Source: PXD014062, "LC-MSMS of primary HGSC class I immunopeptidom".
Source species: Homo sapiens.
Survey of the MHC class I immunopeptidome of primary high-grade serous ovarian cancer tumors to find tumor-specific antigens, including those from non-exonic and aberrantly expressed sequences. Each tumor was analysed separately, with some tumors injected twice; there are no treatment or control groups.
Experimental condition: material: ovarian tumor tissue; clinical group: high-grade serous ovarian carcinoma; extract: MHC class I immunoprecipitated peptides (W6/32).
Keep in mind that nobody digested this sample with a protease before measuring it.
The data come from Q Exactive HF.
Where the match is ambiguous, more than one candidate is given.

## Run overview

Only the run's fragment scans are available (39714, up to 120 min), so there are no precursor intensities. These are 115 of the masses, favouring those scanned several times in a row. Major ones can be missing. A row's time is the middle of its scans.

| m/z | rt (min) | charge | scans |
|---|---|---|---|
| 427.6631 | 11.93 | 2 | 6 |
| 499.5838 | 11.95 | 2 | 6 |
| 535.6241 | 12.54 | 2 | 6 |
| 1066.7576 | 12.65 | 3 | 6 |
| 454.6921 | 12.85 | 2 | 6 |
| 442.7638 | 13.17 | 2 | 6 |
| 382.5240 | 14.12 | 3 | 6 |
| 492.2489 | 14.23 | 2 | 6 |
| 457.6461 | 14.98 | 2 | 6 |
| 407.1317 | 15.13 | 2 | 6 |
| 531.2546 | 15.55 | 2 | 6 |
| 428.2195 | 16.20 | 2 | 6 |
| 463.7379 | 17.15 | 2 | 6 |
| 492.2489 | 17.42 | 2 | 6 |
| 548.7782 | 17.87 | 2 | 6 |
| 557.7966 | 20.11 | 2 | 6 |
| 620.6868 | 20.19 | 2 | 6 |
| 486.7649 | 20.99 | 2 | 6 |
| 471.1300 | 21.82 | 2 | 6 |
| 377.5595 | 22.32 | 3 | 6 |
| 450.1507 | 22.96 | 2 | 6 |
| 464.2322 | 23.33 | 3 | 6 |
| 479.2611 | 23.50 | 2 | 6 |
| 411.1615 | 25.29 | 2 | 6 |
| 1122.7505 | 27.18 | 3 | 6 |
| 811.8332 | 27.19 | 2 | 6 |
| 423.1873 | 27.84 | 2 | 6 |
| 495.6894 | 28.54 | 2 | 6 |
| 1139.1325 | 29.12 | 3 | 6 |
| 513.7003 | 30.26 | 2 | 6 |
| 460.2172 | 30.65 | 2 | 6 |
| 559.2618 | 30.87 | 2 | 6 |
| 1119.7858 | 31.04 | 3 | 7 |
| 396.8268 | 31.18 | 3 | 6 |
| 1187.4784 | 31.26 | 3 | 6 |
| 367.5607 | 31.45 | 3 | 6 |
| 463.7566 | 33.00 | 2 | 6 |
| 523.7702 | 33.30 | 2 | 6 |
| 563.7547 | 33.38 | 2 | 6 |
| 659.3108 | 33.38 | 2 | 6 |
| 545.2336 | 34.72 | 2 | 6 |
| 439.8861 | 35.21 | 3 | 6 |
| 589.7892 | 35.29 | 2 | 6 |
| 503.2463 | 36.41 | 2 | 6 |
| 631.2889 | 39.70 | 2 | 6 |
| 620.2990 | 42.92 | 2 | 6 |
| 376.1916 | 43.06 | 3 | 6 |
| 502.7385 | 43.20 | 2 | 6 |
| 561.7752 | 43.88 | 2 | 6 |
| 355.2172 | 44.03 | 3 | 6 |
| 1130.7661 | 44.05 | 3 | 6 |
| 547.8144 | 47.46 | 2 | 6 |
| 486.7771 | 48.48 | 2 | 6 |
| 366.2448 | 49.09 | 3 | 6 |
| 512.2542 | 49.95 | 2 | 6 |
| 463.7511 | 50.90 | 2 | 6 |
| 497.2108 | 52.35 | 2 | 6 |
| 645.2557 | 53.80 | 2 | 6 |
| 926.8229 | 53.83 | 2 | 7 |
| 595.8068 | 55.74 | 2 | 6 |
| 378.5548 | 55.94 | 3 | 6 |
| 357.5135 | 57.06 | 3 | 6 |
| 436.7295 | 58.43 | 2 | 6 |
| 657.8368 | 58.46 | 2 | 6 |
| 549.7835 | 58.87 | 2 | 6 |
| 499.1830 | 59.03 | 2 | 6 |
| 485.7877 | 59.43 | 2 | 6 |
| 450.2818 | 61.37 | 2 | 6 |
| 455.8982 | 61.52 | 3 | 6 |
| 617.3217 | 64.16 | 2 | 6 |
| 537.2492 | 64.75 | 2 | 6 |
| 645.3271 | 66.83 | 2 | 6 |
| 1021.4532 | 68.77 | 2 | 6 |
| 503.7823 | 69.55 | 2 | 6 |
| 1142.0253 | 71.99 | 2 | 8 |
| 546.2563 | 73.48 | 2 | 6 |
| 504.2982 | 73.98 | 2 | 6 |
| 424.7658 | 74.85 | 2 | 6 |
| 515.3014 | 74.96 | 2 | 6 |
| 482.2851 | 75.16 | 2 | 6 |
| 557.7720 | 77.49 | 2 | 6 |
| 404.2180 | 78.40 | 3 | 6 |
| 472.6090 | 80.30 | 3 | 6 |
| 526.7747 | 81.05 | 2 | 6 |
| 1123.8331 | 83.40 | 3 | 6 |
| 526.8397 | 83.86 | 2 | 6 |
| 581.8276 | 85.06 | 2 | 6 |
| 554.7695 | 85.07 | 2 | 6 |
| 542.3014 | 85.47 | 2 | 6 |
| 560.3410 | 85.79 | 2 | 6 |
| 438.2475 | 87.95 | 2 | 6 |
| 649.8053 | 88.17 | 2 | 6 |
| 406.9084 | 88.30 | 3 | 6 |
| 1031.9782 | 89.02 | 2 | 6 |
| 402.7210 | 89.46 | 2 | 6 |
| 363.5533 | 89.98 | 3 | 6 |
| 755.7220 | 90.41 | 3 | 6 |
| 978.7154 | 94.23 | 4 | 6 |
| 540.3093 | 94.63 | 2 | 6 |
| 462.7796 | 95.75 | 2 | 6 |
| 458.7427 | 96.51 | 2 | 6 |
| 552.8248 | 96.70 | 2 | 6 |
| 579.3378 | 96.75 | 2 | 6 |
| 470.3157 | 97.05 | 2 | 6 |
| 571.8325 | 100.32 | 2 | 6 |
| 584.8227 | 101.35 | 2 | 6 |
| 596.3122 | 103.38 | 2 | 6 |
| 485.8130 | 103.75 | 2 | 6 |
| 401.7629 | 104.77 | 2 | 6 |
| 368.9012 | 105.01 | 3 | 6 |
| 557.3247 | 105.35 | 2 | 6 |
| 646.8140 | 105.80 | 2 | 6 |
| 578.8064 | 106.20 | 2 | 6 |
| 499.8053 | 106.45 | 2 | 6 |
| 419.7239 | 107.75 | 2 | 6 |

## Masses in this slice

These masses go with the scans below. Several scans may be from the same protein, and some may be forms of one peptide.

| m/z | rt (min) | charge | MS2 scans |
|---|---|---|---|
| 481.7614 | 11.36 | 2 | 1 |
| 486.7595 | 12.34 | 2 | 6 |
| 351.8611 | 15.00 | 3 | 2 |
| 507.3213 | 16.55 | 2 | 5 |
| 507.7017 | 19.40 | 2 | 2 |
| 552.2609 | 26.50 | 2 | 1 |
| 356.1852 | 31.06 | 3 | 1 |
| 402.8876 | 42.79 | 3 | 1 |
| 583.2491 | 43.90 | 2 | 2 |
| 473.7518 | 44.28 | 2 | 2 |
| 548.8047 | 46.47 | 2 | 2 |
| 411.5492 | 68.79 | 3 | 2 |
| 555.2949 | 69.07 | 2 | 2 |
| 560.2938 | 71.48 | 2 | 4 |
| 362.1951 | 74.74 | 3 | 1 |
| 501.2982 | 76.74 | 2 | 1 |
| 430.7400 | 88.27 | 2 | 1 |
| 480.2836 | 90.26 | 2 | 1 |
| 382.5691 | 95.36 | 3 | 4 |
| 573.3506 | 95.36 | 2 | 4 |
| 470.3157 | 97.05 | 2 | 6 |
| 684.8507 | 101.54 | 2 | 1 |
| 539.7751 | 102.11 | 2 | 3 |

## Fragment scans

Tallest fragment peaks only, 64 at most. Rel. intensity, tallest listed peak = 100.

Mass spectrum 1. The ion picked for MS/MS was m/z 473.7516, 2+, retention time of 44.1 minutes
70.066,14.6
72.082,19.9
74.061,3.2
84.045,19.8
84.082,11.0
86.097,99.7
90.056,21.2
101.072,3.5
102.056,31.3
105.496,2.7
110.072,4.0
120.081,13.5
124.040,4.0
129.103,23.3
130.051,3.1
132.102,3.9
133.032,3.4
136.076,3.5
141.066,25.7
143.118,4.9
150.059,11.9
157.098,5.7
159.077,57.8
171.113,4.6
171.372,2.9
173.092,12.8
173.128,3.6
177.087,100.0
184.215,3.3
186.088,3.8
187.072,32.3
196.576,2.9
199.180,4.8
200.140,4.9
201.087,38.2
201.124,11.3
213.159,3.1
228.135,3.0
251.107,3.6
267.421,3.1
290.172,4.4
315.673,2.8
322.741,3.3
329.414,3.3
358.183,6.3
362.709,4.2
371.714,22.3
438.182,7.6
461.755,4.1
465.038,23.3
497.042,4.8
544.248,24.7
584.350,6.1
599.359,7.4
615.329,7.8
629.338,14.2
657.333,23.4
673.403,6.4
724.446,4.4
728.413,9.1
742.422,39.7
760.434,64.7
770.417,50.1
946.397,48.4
Plausible peptides:
- GESNRLLSA - 99%
From: Rap1 GTPase-GDP dissociation stimulator 1 (RAP1GDS1, P52306)
Interpreted peaks: 90.056 = y1 | 177.087 = y2 | 290.172 = y3 | 673.403 = y6 | 760.434 = y7 | 187.072 = b2 | 544.248 = b5 | 657.333 = b6 | 770.417 = b7 | 742.422 = y7-H2O | 371.714 = y7-H2O 2+ | 159.077 = a2 | 629.338 = a6 | 173.128 = int LS-CO | 201.124 = int LS | 358.183 = int SNR | 84.045 = immonium E-H2O | 86.097 = immonium L/I | 102.056 = immonium E

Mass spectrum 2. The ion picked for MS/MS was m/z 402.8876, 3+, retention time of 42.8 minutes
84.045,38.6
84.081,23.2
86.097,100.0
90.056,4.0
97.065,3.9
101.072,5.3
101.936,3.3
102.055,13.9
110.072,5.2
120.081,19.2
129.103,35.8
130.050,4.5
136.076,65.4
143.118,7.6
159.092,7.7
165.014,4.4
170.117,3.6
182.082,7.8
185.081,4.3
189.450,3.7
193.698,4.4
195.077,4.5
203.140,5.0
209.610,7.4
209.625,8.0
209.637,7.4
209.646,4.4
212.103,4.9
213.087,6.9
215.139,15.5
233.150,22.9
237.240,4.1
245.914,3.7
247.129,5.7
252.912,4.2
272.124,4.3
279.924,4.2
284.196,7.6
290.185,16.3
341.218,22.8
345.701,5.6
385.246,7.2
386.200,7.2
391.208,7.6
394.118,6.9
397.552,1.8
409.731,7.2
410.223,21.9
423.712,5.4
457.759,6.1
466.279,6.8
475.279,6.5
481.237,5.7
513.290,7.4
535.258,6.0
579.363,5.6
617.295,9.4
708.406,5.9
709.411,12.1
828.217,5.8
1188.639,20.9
Plausible peptides:
- QELQEIRKY - 99%
From: Dual serine/threonine and tyrosine protein kinase (DSTYK, Q6XUX3)
Interpreted peaks: 182.082 = y1 | 466.279 = y3 | 579.363 = y4 | 290.185 = y4 2+ | 708.406 = y5 | 475.279 = y7 2+ | 513.290 = b8 2+ | 345.701 = y5-H2O 2+ | 409.731 = y6-H2O 2+ | 410.223 = y6-NH3 2+ | 481.237 = b4-H2O | 101.072 = a1 | 84.045 = immonium E-H2O | 84.081 = immonium K-NH3 | 86.097 = immonium L/I | 102.055 = immonium E | 136.076 = immonium Y

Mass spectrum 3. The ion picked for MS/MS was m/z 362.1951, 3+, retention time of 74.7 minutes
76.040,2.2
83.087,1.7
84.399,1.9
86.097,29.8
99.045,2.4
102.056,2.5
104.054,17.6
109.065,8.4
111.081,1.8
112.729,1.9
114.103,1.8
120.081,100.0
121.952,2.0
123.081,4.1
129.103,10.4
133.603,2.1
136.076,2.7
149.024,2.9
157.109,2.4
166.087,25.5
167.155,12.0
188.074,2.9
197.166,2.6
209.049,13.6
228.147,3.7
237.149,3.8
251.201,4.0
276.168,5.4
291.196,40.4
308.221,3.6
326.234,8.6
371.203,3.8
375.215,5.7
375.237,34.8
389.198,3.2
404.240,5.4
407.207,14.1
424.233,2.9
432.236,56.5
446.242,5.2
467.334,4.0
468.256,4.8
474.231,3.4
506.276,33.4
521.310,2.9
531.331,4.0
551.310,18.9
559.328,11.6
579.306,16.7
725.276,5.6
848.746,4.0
Plausible peptides:
- RAFGFMTRV - 99%
From: Pterin-4-alpha-carbinolamine dehydratase (PCBD1, P61457)
Interpreted peaks: 375.237 = y3 | 506.276 = y4 | 228.147 = b2 | 375.215 = b3 | 432.236 = b4 | 579.306 = b5 | 404.240 = a4 | 551.310 = a5 | 389.198 = int MTR | 104.054 = immonium M | 120.081 = immonium F

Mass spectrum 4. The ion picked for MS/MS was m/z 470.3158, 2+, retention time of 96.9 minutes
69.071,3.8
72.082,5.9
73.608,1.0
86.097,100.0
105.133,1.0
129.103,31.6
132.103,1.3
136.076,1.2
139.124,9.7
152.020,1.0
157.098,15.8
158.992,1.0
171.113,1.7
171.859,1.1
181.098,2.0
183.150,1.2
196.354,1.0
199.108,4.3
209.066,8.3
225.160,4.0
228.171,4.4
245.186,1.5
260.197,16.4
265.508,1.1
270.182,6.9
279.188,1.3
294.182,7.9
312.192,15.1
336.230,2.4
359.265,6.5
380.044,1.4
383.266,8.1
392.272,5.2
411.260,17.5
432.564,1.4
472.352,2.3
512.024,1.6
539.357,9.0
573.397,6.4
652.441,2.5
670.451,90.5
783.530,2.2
Plausible peptides:
- GVIPTLVKL - 99%
From: Rap1 GTPase-GDP dissociation stimulator 1 (RAP1GDS1, P52306)
Interpreted peaks: 132.103 = y1 | 260.197 = y2 | 359.265 = y3 | 472.352 = y4 | 573.397 = y5 | 670.451 = y6 | 783.530 = y7 | 392.272 = y7 2+ | 157.098 = b2 | 270.182 = b3 | 652.441 = y6-H2O | 383.266 = y7-H2O 2+ | 129.103 = a2 | 171.113 = int PT-CO | 181.098 = int PT-H2O | 199.108 = int PT | 228.171 = int VK | 294.182 = int IPT-H2O | 312.192 = int IPT | 411.260 = int VIPT | 539.357 = int PTLVK | 72.082 = immonium V | 86.097 = immonium L/I

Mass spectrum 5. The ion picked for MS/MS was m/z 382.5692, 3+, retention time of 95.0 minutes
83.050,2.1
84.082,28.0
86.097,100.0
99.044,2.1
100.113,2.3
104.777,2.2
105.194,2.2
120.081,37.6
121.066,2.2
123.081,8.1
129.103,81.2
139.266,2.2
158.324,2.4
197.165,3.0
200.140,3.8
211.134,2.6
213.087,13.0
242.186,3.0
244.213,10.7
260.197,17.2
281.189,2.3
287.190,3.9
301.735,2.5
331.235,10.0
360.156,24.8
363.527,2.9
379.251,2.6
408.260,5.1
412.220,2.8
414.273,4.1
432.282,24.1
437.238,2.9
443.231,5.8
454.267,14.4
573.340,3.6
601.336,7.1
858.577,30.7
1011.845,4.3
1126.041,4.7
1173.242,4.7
Plausible peptides:
- KLPDFLTAKL - 99%
From: Apoptosis inhibitor 5 (API5, Q9BZZ5)
Interpreted peaks: 260.197 = y2 | 331.235 = y3 | 432.282 = y4 | 242.186 = b2 | 454.267 = b4 | 601.336 = b5 | 414.273 = y4-H2O | 437.238 = b4-NH3 | 573.340 = a5 | 200.140 = int AK | 213.087 = int PD | 360.156 = int PDF | 84.082 = immonium K-NH3 | 86.097 = immonium L/I | 120.081 = immonium F

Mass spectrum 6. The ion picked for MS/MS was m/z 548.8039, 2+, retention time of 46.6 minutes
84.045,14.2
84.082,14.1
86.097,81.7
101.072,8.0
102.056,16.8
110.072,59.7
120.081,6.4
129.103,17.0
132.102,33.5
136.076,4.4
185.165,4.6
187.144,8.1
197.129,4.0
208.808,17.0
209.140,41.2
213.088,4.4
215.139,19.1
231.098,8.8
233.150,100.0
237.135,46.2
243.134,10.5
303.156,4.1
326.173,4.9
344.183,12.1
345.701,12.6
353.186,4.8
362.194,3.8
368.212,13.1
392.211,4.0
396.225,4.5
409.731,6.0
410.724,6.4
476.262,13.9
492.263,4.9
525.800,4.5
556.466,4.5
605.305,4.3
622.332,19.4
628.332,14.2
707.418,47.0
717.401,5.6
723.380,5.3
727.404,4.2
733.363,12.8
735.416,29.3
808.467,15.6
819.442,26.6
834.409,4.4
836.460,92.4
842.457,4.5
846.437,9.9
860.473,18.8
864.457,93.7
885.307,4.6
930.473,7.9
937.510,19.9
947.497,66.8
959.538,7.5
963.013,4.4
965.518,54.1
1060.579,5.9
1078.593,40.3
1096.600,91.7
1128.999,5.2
Plausible peptides:
- HVKEQLETL - 99%
From: Condensin-2 complex subunit H2 (NCAPH2, Q6IBW4)
Interpreted peaks: 132.102 = y1 | 233.150 = y2 | 362.194 = y3 | 860.473 = y7 | 959.538 = y8 | 237.135 = b2 | 622.332 = b5 | 735.416 = b6 | 368.212 = b6 2+ | 864.457 = b7 | 215.139 = y2-H2O | 344.183 = y3-H2O | 842.457 = y7-H2O | 476.262 = b4-H2O | 605.305 = b5-NH3 | 303.156 = b5-NH3 2+ | 717.401 = b6-H2O | 947.497 = b8-H2O | 209.140 = a2 | 707.418 = a6 | 836.460 = a7 | 1096.600 = prec | 213.088 = int ET-H2O | 231.098 = int ET | 243.134 = int LE | 84.045 = immonium E-H2O | 84.082 = immonium K-NH3 | 86.097 = immonium L/I | 101.072 = immonium Q | 102.056 = immonium E | 110.072 = immonium H

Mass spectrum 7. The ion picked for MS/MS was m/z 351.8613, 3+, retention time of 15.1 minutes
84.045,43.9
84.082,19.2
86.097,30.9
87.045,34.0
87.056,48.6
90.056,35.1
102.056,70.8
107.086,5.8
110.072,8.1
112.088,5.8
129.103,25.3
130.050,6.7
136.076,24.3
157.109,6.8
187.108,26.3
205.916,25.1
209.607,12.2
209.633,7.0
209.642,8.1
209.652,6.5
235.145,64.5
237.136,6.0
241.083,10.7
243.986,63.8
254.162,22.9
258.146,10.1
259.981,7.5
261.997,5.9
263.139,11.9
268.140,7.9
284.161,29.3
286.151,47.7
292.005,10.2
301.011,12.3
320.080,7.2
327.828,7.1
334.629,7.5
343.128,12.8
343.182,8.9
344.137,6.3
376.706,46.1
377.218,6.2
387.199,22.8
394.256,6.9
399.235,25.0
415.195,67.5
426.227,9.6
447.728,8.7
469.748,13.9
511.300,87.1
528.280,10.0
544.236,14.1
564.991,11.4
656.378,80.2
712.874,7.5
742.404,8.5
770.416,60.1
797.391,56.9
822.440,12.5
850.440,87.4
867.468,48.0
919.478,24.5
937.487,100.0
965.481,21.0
Plausible peptides:
- REIEKNPPA - 99%
From: RNA-binding protein 12 (RBM12, Q9NTZ6)
Interpreted peaks: 90.056 = y1 | 187.108 = y2 | 284.161 = y3 | 286.151 = b2 | 399.235 = b3 | 528.280 = b4 | 656.378 = b5 | 770.416 = b6 | 867.468 = b7 | 268.140 = b2-H2O | 376.706 = b6-H2O 2+ | 850.440 = b7-NH3 | 84.045 = immonium E-H2O | 84.082 = immonium K-NH3 | 86.097 = immonium L/I | 87.056 = immonium N | 102.056 = immonium E | 112.088 = immonium R-NH3
Another precursor seems to contribute: EERERAPPA (3+), giving 415.195 = b3 | 511.300 = y5 | 544.236 = b4 | 965.481 = b8

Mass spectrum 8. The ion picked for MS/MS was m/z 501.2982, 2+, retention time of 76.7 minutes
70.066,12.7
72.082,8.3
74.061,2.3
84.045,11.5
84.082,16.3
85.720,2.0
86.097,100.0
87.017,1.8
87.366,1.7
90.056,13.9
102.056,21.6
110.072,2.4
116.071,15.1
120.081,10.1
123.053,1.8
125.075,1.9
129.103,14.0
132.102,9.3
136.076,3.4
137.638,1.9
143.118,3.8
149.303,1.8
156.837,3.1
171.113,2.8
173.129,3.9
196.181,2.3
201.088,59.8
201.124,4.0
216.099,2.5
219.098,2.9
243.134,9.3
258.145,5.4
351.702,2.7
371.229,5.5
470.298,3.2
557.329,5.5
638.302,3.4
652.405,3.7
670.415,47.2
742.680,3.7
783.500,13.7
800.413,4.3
Plausible peptides:
- KEIVSLIEA - 99%
From: Pre-mRNA cleavage complex 2 protein Pcf11 (PCF11, O94913)
Interpreted peaks: 90.056 = y1 | 219.098 = y2 | 258.145 = b2 | 371.229 = b3 | 470.298 = b4 | 557.329 = b5 | 670.415 = b6 | 783.500 = b7 | 201.088 = y2-H2O | 652.405 = b6-H2O | 173.129 = int SL-CO | 201.124 = int SL | 243.134 = int EI | 72.082 = immonium V | 84.045 = immonium E-H2O | 84.082 = immonium K-NH3 | 86.097 = immonium L/I | 102.056 = immonium E

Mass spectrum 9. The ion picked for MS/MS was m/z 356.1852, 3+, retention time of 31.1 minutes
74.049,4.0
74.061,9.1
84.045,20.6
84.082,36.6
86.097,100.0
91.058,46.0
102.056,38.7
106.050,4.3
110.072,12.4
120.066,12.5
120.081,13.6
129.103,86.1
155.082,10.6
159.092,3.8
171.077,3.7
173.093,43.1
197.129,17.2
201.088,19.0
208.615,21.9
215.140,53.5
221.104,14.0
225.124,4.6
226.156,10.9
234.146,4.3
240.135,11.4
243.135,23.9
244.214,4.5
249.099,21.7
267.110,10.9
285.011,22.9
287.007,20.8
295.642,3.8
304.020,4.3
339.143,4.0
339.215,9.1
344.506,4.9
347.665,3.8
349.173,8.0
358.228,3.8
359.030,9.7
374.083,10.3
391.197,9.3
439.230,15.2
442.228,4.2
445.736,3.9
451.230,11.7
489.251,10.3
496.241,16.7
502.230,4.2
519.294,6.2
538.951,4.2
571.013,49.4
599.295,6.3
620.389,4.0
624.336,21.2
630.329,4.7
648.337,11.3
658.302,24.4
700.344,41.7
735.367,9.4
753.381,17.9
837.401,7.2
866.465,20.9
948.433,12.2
Plausible peptides:
- AEIEKFDKS - 99%
From: Thymosin beta-4 (TMSB4X, P62328) (or a close relative)
Interpreted peaks: 106.050 = y1 | 234.146 = y2 | 349.173 = y3 | 496.241 = y4 | 624.336 = y5 | 753.381 = y6 | 866.465 = y7 | 201.088 = b2 | 735.367 = y6-H2O | 489.251 = y8-H2O 2+ | 173.093 = a2 | 391.197 = int KFD | 519.294 = int KFDK | 84.045 = immonium E-H2O | 84.082 = immonium K-NH3 | 86.097 = immonium L/I | 102.056 = immonium E | 120.081 = immonium F

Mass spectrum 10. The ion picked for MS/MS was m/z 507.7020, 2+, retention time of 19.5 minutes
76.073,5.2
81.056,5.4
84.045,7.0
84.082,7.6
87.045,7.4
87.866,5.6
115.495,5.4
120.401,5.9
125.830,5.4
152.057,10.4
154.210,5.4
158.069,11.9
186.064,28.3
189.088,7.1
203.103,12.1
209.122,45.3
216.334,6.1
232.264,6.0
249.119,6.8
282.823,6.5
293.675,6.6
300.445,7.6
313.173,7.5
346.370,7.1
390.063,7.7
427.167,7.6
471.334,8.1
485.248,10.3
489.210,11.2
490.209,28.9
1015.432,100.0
Plausible peptides: not identified

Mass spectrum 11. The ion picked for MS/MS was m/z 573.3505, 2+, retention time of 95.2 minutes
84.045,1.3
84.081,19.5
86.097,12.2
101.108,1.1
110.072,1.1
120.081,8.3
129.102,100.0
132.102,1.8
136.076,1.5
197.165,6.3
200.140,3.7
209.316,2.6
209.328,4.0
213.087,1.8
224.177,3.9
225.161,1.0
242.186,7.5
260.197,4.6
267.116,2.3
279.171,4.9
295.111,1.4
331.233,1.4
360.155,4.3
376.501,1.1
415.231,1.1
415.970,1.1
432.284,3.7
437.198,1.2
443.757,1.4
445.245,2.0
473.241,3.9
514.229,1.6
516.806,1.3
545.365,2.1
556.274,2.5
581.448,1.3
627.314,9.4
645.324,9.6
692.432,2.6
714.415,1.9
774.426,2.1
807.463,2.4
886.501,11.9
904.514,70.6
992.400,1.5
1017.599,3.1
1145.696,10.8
The same neutral mass as scan 5, in a different charge state and at about the same time. Shared peaks include that scan's b2, y2, y3 and y4.
Plausible peptides:
- KLPDFLTAKL - 99%
From: Apoptosis inhibitor 5 (API5, Q9BZZ5)
Interpreted peaks: 132.102 = y1 | 260.197 = y2 | 331.233 = y3 | 432.284 = y4 | 545.365 = y5 | 692.432 = y6 | 807.463 = y7 | 904.514 = y8 | 1017.599 = y9 | 242.186 = b2 | 714.415 = b6 | 886.501 = b8 | 443.757 = b8 2+ | 224.177 = b2-H2O | 225.161 = b2-NH3 | 101.108 = a1 | 1145.696 = prec | 200.140 = int AK | 213.087 = int PD | 360.155 = int PDF | 473.241 = int LPDF | 645.324 = int PDFLTA | 84.081 = immonium K-NH3 | 86.097 = immonium L/I | 120.081 = immonium F

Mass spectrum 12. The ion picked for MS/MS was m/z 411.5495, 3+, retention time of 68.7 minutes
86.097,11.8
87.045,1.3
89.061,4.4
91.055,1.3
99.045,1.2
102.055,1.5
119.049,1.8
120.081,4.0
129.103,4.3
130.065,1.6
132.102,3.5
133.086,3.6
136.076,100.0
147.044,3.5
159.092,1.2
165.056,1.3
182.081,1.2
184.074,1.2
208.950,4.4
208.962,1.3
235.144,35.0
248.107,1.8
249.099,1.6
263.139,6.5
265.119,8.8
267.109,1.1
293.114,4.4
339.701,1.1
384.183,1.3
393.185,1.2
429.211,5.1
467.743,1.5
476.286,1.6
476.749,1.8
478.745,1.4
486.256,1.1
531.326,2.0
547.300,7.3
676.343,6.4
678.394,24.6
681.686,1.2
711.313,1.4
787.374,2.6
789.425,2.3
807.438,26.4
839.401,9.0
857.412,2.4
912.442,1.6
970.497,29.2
Plausible peptides:
- YVYEFRDKL - 99%
From: Heat shock protein 105 kDa (HSPH1, Q92598)
Interpreted peaks: 132.102 = y1 | 531.326 = y4 | 678.394 = y5 | 339.701 = y5 2+ | 807.438 = y6 | 970.497 = y7 | 263.139 = b2 | 789.425 = y6-H2O | 476.749 = y7-H2O 2+ | 235.144 = a2 | 265.119 = int YE-CO | 293.114 = int YE | 547.300 = int FRDK | 86.097 = immonium L/I | 102.055 = immonium E | 120.081 = immonium F | 136.076 = immonium Y

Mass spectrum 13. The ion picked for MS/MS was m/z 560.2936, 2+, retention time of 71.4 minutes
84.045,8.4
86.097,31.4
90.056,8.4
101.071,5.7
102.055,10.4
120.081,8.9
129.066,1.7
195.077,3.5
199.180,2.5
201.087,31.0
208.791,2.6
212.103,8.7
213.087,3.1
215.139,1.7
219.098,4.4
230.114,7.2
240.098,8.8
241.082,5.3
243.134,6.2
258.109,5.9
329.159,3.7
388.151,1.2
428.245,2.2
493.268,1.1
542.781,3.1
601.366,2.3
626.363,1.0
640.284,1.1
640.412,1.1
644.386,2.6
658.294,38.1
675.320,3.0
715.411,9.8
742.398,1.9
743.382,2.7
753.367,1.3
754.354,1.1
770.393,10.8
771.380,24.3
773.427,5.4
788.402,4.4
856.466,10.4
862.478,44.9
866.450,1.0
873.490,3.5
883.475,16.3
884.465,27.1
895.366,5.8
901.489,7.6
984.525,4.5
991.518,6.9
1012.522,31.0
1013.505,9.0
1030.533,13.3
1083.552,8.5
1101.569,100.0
Plausible peptides:
- QEFNRLLEA - 99%
From: Lysine-specific histone demethylase 1A (KDM1A, O60341)
Interpreted peaks: 90.056 = y1 | 219.098 = y2 | 601.366 = y5 | 715.411 = y6 | 862.478 = y7 | 991.518 = y8 | 258.109 = b2 | 675.320 = b5 | 788.402 = b6 | 901.489 = b7 | 1030.533 = b8 | 201.087 = y2-H2O | 240.098 = b2-H2O | 241.082 = b2-NH3 | 388.151 = b3-NH3 | 658.294 = b5-NH3 | 329.159 = b5-H2O 2+ | 770.393 = b6-H2O | 771.380 = b6-NH3 | 883.475 = b7-H2O | 884.465 = b7-NH3 | 1012.522 = b8-H2O | 1013.505 = b8-NH3 | 101.071 = a1 | 230.114 = a2 | 873.490 = a7 | 215.139 = int LE-CO | 243.134 = int LE | 84.045 = immonium E-H2O | 86.097 = immonium L/I | 102.055 = immonium E | 120.081 = immonium F

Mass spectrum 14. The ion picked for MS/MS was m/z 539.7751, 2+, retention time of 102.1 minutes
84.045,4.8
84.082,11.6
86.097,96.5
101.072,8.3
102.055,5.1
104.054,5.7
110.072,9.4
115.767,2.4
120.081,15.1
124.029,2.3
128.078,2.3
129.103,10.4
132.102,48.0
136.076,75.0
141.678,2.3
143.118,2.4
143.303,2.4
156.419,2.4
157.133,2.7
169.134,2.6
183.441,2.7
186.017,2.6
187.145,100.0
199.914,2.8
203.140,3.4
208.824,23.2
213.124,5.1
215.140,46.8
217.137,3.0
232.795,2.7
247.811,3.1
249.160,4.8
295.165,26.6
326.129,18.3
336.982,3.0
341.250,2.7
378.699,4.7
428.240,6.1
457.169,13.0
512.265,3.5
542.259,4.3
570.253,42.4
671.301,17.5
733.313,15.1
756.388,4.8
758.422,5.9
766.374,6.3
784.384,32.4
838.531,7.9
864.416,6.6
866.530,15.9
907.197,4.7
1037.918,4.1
Plausible peptides:
- TLMGHMLYL - 95%
From: HBS1-like protein (HBS1L, Q9Y450)
Interpreted peaks: 132.102 = y1 | 295.165 = y2 | 864.416 = y7 | 215.140 = b2 | 671.301 = b6 | 784.384 = b7 | 766.374 = b7-H2O | 187.145 = a2 | 756.388 = a7 | 326.129 = int MGH | 457.169 = int MGHM | 86.097 = immonium L/I | 104.054 = immonium M | 110.072 = immonium H | 136.076 = immonium Y

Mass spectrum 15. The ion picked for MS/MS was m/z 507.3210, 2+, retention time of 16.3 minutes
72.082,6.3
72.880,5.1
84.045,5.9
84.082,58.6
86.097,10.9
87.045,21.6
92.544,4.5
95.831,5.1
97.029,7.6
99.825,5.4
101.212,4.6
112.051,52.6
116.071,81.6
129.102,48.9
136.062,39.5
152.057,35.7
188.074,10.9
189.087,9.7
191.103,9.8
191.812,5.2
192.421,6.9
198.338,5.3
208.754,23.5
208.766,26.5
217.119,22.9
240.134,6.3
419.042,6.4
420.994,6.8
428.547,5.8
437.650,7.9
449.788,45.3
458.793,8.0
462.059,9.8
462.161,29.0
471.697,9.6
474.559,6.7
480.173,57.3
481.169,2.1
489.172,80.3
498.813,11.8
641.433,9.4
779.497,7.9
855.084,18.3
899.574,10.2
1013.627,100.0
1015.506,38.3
Plausible peptides: no confident match

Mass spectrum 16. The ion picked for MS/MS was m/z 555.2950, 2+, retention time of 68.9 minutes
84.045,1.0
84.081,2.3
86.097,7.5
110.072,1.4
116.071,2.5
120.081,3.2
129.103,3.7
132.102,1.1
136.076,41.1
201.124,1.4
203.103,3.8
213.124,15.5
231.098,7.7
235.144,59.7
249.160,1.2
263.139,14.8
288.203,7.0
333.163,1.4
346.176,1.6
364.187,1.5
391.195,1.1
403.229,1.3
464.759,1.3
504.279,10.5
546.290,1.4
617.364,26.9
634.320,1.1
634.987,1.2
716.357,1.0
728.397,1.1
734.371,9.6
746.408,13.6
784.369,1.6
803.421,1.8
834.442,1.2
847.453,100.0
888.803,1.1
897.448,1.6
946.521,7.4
Plausible peptides:
- YVTELTDRI - 99%
From: Guanylate-binding protein 2 (GBP2, P32456)
Interpreted peaks: 132.102 = y1 | 288.203 = y2 | 403.229 = y3 | 504.279 = y4 | 617.364 = y5 | 746.408 = y6 | 847.453 = y7 | 946.521 = y8 | 263.139 = b2 | 364.187 = b3 | 728.397 = y6-H2O | 464.759 = y8-H2O 2+ | 346.176 = b3-H2O | 235.144 = a2 | 546.290 = prec-H2O 2+ | 201.124 = int VT | 203.103 = int TE-CO | 231.098 = int TE | 84.045 = immonium E-H2O | 86.097 = immonium L/I | 136.076 = immonium Y

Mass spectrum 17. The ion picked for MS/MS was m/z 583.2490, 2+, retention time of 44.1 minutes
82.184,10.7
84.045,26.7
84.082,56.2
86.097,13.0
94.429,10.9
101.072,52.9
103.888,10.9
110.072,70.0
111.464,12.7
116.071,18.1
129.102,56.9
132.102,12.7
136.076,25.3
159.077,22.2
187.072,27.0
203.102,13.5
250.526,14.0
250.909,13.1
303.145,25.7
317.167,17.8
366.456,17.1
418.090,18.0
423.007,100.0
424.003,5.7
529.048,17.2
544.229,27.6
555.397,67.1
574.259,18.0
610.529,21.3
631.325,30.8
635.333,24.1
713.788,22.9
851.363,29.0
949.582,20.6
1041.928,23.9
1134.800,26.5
Plausible peptides: unassigned

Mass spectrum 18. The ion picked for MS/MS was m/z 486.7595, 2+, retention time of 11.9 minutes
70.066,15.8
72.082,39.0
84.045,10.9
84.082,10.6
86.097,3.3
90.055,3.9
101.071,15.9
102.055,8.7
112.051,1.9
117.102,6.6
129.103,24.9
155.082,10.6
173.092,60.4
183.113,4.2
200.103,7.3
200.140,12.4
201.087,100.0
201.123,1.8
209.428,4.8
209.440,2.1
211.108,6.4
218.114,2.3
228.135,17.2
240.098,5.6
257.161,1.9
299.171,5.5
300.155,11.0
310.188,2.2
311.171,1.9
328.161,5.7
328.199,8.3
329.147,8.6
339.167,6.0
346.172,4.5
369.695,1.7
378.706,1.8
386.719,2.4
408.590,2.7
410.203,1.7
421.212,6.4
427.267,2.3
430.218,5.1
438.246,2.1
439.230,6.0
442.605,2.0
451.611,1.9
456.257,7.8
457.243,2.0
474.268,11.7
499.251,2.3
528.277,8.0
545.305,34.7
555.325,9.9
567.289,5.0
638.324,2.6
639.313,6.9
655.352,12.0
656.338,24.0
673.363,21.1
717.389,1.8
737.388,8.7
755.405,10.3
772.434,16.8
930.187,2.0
Plausible peptides:
- AEVQAKQQA - 99%
From: Adapter SH3BGRL (SH3BGRL, O75368)
Interpreted peaks: 90.055 = y1 | 218.114 = y2 | 346.172 = y3 | 474.268 = y4 | 545.305 = y5 | 673.363 = y6 | 772.434 = y7 | 386.719 = y7 2+ | 201.087 = b2 | 300.155 = b3 | 499.251 = b5 | 755.405 = b7 | 200.103 = y2-H2O | 328.161 = y3-H2O | 329.147 = y3-NH3 | 456.257 = y4-H2O | 457.243 = y4-NH3 | 528.277 = y5-NH3 | 656.338 = y6-NH3 | 410.203 = b4-H2O | 737.388 = b7-H2O | 369.695 = b7-NH3 2+ | 173.092 = a2 | 200.140 = int AK | 228.135 = int VQ | 257.161 = int KQ | 299.171 = int VQA | 328.199 = int QAK | 427.267 = int VQAK | 72.082 = immonium V | 84.045 = immonium E-H2O | 84.082 = immonium K-NH3 | 101.071 = immonium Q | 102.055 = immonium E

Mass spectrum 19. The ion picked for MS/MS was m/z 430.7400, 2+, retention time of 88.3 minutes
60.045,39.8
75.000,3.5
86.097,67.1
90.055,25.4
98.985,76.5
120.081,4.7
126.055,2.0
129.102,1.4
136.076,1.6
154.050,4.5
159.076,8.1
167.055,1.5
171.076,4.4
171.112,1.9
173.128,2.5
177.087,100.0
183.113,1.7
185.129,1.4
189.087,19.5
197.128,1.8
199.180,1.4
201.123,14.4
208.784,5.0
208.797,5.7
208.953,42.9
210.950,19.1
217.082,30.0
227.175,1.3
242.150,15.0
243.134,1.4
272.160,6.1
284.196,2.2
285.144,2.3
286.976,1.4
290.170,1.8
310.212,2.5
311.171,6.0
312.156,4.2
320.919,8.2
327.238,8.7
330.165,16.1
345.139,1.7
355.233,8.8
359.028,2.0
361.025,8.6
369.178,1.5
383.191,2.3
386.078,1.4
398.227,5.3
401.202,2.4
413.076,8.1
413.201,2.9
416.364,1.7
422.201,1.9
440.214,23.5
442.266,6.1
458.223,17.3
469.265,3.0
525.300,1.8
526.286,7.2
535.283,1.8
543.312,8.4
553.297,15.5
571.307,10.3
Plausible peptides:
- SELAGLLSA - 95%
From: Signal transducer and activator of transcription 3 (STAT3, P40763)
Interpreted peaks: 90.055 = y1 | 177.087 = y2 | 290.170 = y3 | 217.082 = b2 | 330.165 = b3 | 401.202 = b4 | 458.223 = b5 | 571.307 = b6 | 159.076 = y2-H2O | 272.160 = y3-H2O | 442.266 = y5-H2O | 312.156 = b3-H2O | 383.191 = b4-H2O | 440.214 = b5-H2O | 553.297 = b6-H2O | 60.045 = a1 | 189.087 = a2 | 543.312 = a6 | 171.112 = int GL | 173.128 = int LS-CO | 183.113 = int LS-H2O | 185.129 = int LA | 199.180 = int LL-CO | 201.123 = int LS | 227.175 = int LL | 242.150 = int LAG | 243.134 = int EL | 284.196 = int GLL | 355.233 = int LAGL | 86.097 = immonium L/I

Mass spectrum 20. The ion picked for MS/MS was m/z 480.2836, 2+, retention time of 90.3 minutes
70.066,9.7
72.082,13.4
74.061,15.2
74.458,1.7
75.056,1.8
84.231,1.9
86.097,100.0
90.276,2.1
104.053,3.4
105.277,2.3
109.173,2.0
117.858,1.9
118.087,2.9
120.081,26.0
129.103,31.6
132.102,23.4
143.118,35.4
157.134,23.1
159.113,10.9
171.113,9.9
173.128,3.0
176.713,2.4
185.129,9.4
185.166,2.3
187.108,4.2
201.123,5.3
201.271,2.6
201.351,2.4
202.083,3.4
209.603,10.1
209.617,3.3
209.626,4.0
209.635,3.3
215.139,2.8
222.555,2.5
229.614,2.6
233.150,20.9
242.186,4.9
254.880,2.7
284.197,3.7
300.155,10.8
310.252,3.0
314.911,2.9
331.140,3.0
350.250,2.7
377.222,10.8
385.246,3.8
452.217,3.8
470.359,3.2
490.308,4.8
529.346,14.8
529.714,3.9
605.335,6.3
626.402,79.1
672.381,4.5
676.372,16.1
Plausible peptides:
- GIIADIKMV - 99%
From: SH3 domain-binding protein 5 (SH3BP5, O60239)
Interpreted peaks: 118.087 = y1 | 377.222 = y3 | 490.308 = y4 | 605.335 = y5 | 676.372 = y6 | 171.113 = b2 | 284.197 = b3 | 143.118 = a2 | 300.155 = int IAD | 72.082 = immonium V | 86.097 = immonium L/I | 104.053 = immonium M

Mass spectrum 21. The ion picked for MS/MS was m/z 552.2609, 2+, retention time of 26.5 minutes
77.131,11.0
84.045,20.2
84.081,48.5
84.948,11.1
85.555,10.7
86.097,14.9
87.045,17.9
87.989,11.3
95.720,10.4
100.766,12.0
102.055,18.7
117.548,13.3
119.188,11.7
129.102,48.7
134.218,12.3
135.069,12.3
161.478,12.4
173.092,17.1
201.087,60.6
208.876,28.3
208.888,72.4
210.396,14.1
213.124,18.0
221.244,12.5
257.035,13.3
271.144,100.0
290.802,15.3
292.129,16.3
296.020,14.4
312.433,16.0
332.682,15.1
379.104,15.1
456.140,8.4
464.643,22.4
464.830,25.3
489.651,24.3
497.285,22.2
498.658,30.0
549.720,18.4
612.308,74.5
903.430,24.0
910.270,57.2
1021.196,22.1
Plausible peptides:
- AEYQDQRPP - 98%
From: Uncharacterized protein C2orf42 (C2orf42, Q9NWW7)
Interpreted peaks: 213.124 = y2 | 497.285 = y4 | 612.308 = y5 | 903.430 = y7 | 201.087 = b2 | 173.092 = a2 | 84.045 = immonium E-H2O | 102.055 = immonium E

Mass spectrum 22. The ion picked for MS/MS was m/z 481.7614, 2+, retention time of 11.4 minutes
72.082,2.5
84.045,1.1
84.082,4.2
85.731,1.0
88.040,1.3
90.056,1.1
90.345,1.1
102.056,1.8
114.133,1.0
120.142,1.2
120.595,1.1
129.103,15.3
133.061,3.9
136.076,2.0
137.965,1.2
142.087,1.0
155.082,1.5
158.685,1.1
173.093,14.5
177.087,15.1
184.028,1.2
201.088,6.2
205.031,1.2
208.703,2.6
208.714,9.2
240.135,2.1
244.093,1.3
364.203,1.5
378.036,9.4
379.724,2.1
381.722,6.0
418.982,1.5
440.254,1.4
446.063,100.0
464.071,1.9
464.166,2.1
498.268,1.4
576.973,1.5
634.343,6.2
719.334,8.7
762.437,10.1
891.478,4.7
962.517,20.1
Plausible peptides:
- AEKEKTVSA - 99%
From: Tetratricopeptide repeat protein 33 (TTC33, Q6PID6)
Interpreted peaks: 90.056 = y1 | 177.087 = y2 | 634.343 = y6 | 762.437 = y7 | 381.722 = y7 2+ | 891.478 = y8 | 201.088 = b2 | 173.093 = a2 | 962.517 = prec | 72.082 = immonium V | 84.045 = immonium E-H2O | 84.082 = immonium K-NH3 | 102.056 = immonium E

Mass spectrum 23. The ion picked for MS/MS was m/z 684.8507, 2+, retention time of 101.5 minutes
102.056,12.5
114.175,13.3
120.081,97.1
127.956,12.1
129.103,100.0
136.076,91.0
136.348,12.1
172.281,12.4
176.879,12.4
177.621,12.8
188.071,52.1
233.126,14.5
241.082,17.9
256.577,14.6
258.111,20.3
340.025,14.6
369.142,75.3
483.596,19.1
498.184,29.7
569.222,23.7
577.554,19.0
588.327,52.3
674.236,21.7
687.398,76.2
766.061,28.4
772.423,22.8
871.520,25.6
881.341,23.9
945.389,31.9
Plausible peptides:
- [Gln->pyro-Glu]-QEQEALVNRLW - 99%
From: Coiled-coil domain-containing protein 6 (CCDC6, Q16204)
Interpreted peaks: 588.327 = y4 | 687.398 = y5 | 871.520 = y7 | 241.082 = b2 | 369.142 = b3 | 498.184 = b4 | 569.222 = b5 | 102.056 = immonium E

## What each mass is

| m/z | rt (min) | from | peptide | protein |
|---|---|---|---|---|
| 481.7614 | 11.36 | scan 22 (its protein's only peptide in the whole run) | AEKEKTVSA | TTC33 (rests on one peptide) |
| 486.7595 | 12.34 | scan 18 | AEVQAKQQA | SH3BGRL |
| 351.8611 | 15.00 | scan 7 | REIEKNPPA | RBM12 |
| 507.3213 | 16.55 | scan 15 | unknown | - |
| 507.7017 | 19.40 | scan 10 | unknown | - |
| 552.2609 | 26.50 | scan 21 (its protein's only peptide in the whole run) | AEYQDQRPP | C2orf42 (rests on one peptide) |
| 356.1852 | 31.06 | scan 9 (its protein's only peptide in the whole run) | AEIEKFDKS | TMSB4X (or a close relative) (rests on one peptide) |
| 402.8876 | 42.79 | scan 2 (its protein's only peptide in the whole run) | QELQEIRKY | DSTYK (rests on one peptide) |
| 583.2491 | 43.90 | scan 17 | unknown | - |
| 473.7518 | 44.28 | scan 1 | GESNRLLSA | RAP1GDS1 |
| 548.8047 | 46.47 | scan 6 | HVKEQLETL | NCAPH2 |
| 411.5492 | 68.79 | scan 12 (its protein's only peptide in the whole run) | YVYEFRDKL | HSPH1 (rests on one peptide) |
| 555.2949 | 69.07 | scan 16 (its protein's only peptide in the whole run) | YVTELTDRI | GBP2 (rests on one peptide) |
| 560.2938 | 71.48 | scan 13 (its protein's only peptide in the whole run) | QEFNRLLEA | KDM1A (rests on one peptide) |
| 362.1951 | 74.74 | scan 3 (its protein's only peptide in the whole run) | RAFGFMTRV | PCBD1 (rests on one peptide) |
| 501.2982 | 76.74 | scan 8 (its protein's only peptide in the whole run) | KEIVSLIEA | PCF11 (rests on one peptide) |
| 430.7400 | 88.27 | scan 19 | SELAGLLSA | STAT3 |
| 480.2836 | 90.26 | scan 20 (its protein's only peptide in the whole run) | GIIADIKMV | SH3BP5 (rests on one peptide) |
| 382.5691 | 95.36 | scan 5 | KLPDFLTAKL | API5 |
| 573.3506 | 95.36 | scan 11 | KLPDFLTAKL | API5 |
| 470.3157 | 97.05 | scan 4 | GVIPTLVKL | RAP1GDS1 |
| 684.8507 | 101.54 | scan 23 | [Gln->pyro-Glu]-QEQEALVNRLW | CCDC6 |
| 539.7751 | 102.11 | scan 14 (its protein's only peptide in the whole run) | TLMGHMLYL | HBS1L (rests on one peptide) |

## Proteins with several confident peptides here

- Scans 1 and 4: 2 peptides of Rap1 GTPase-GDP dissociation stimulator 1 (RAP1GDS1, P52306). These scans cover residues 180-188 and 464-472 of its 607 residues.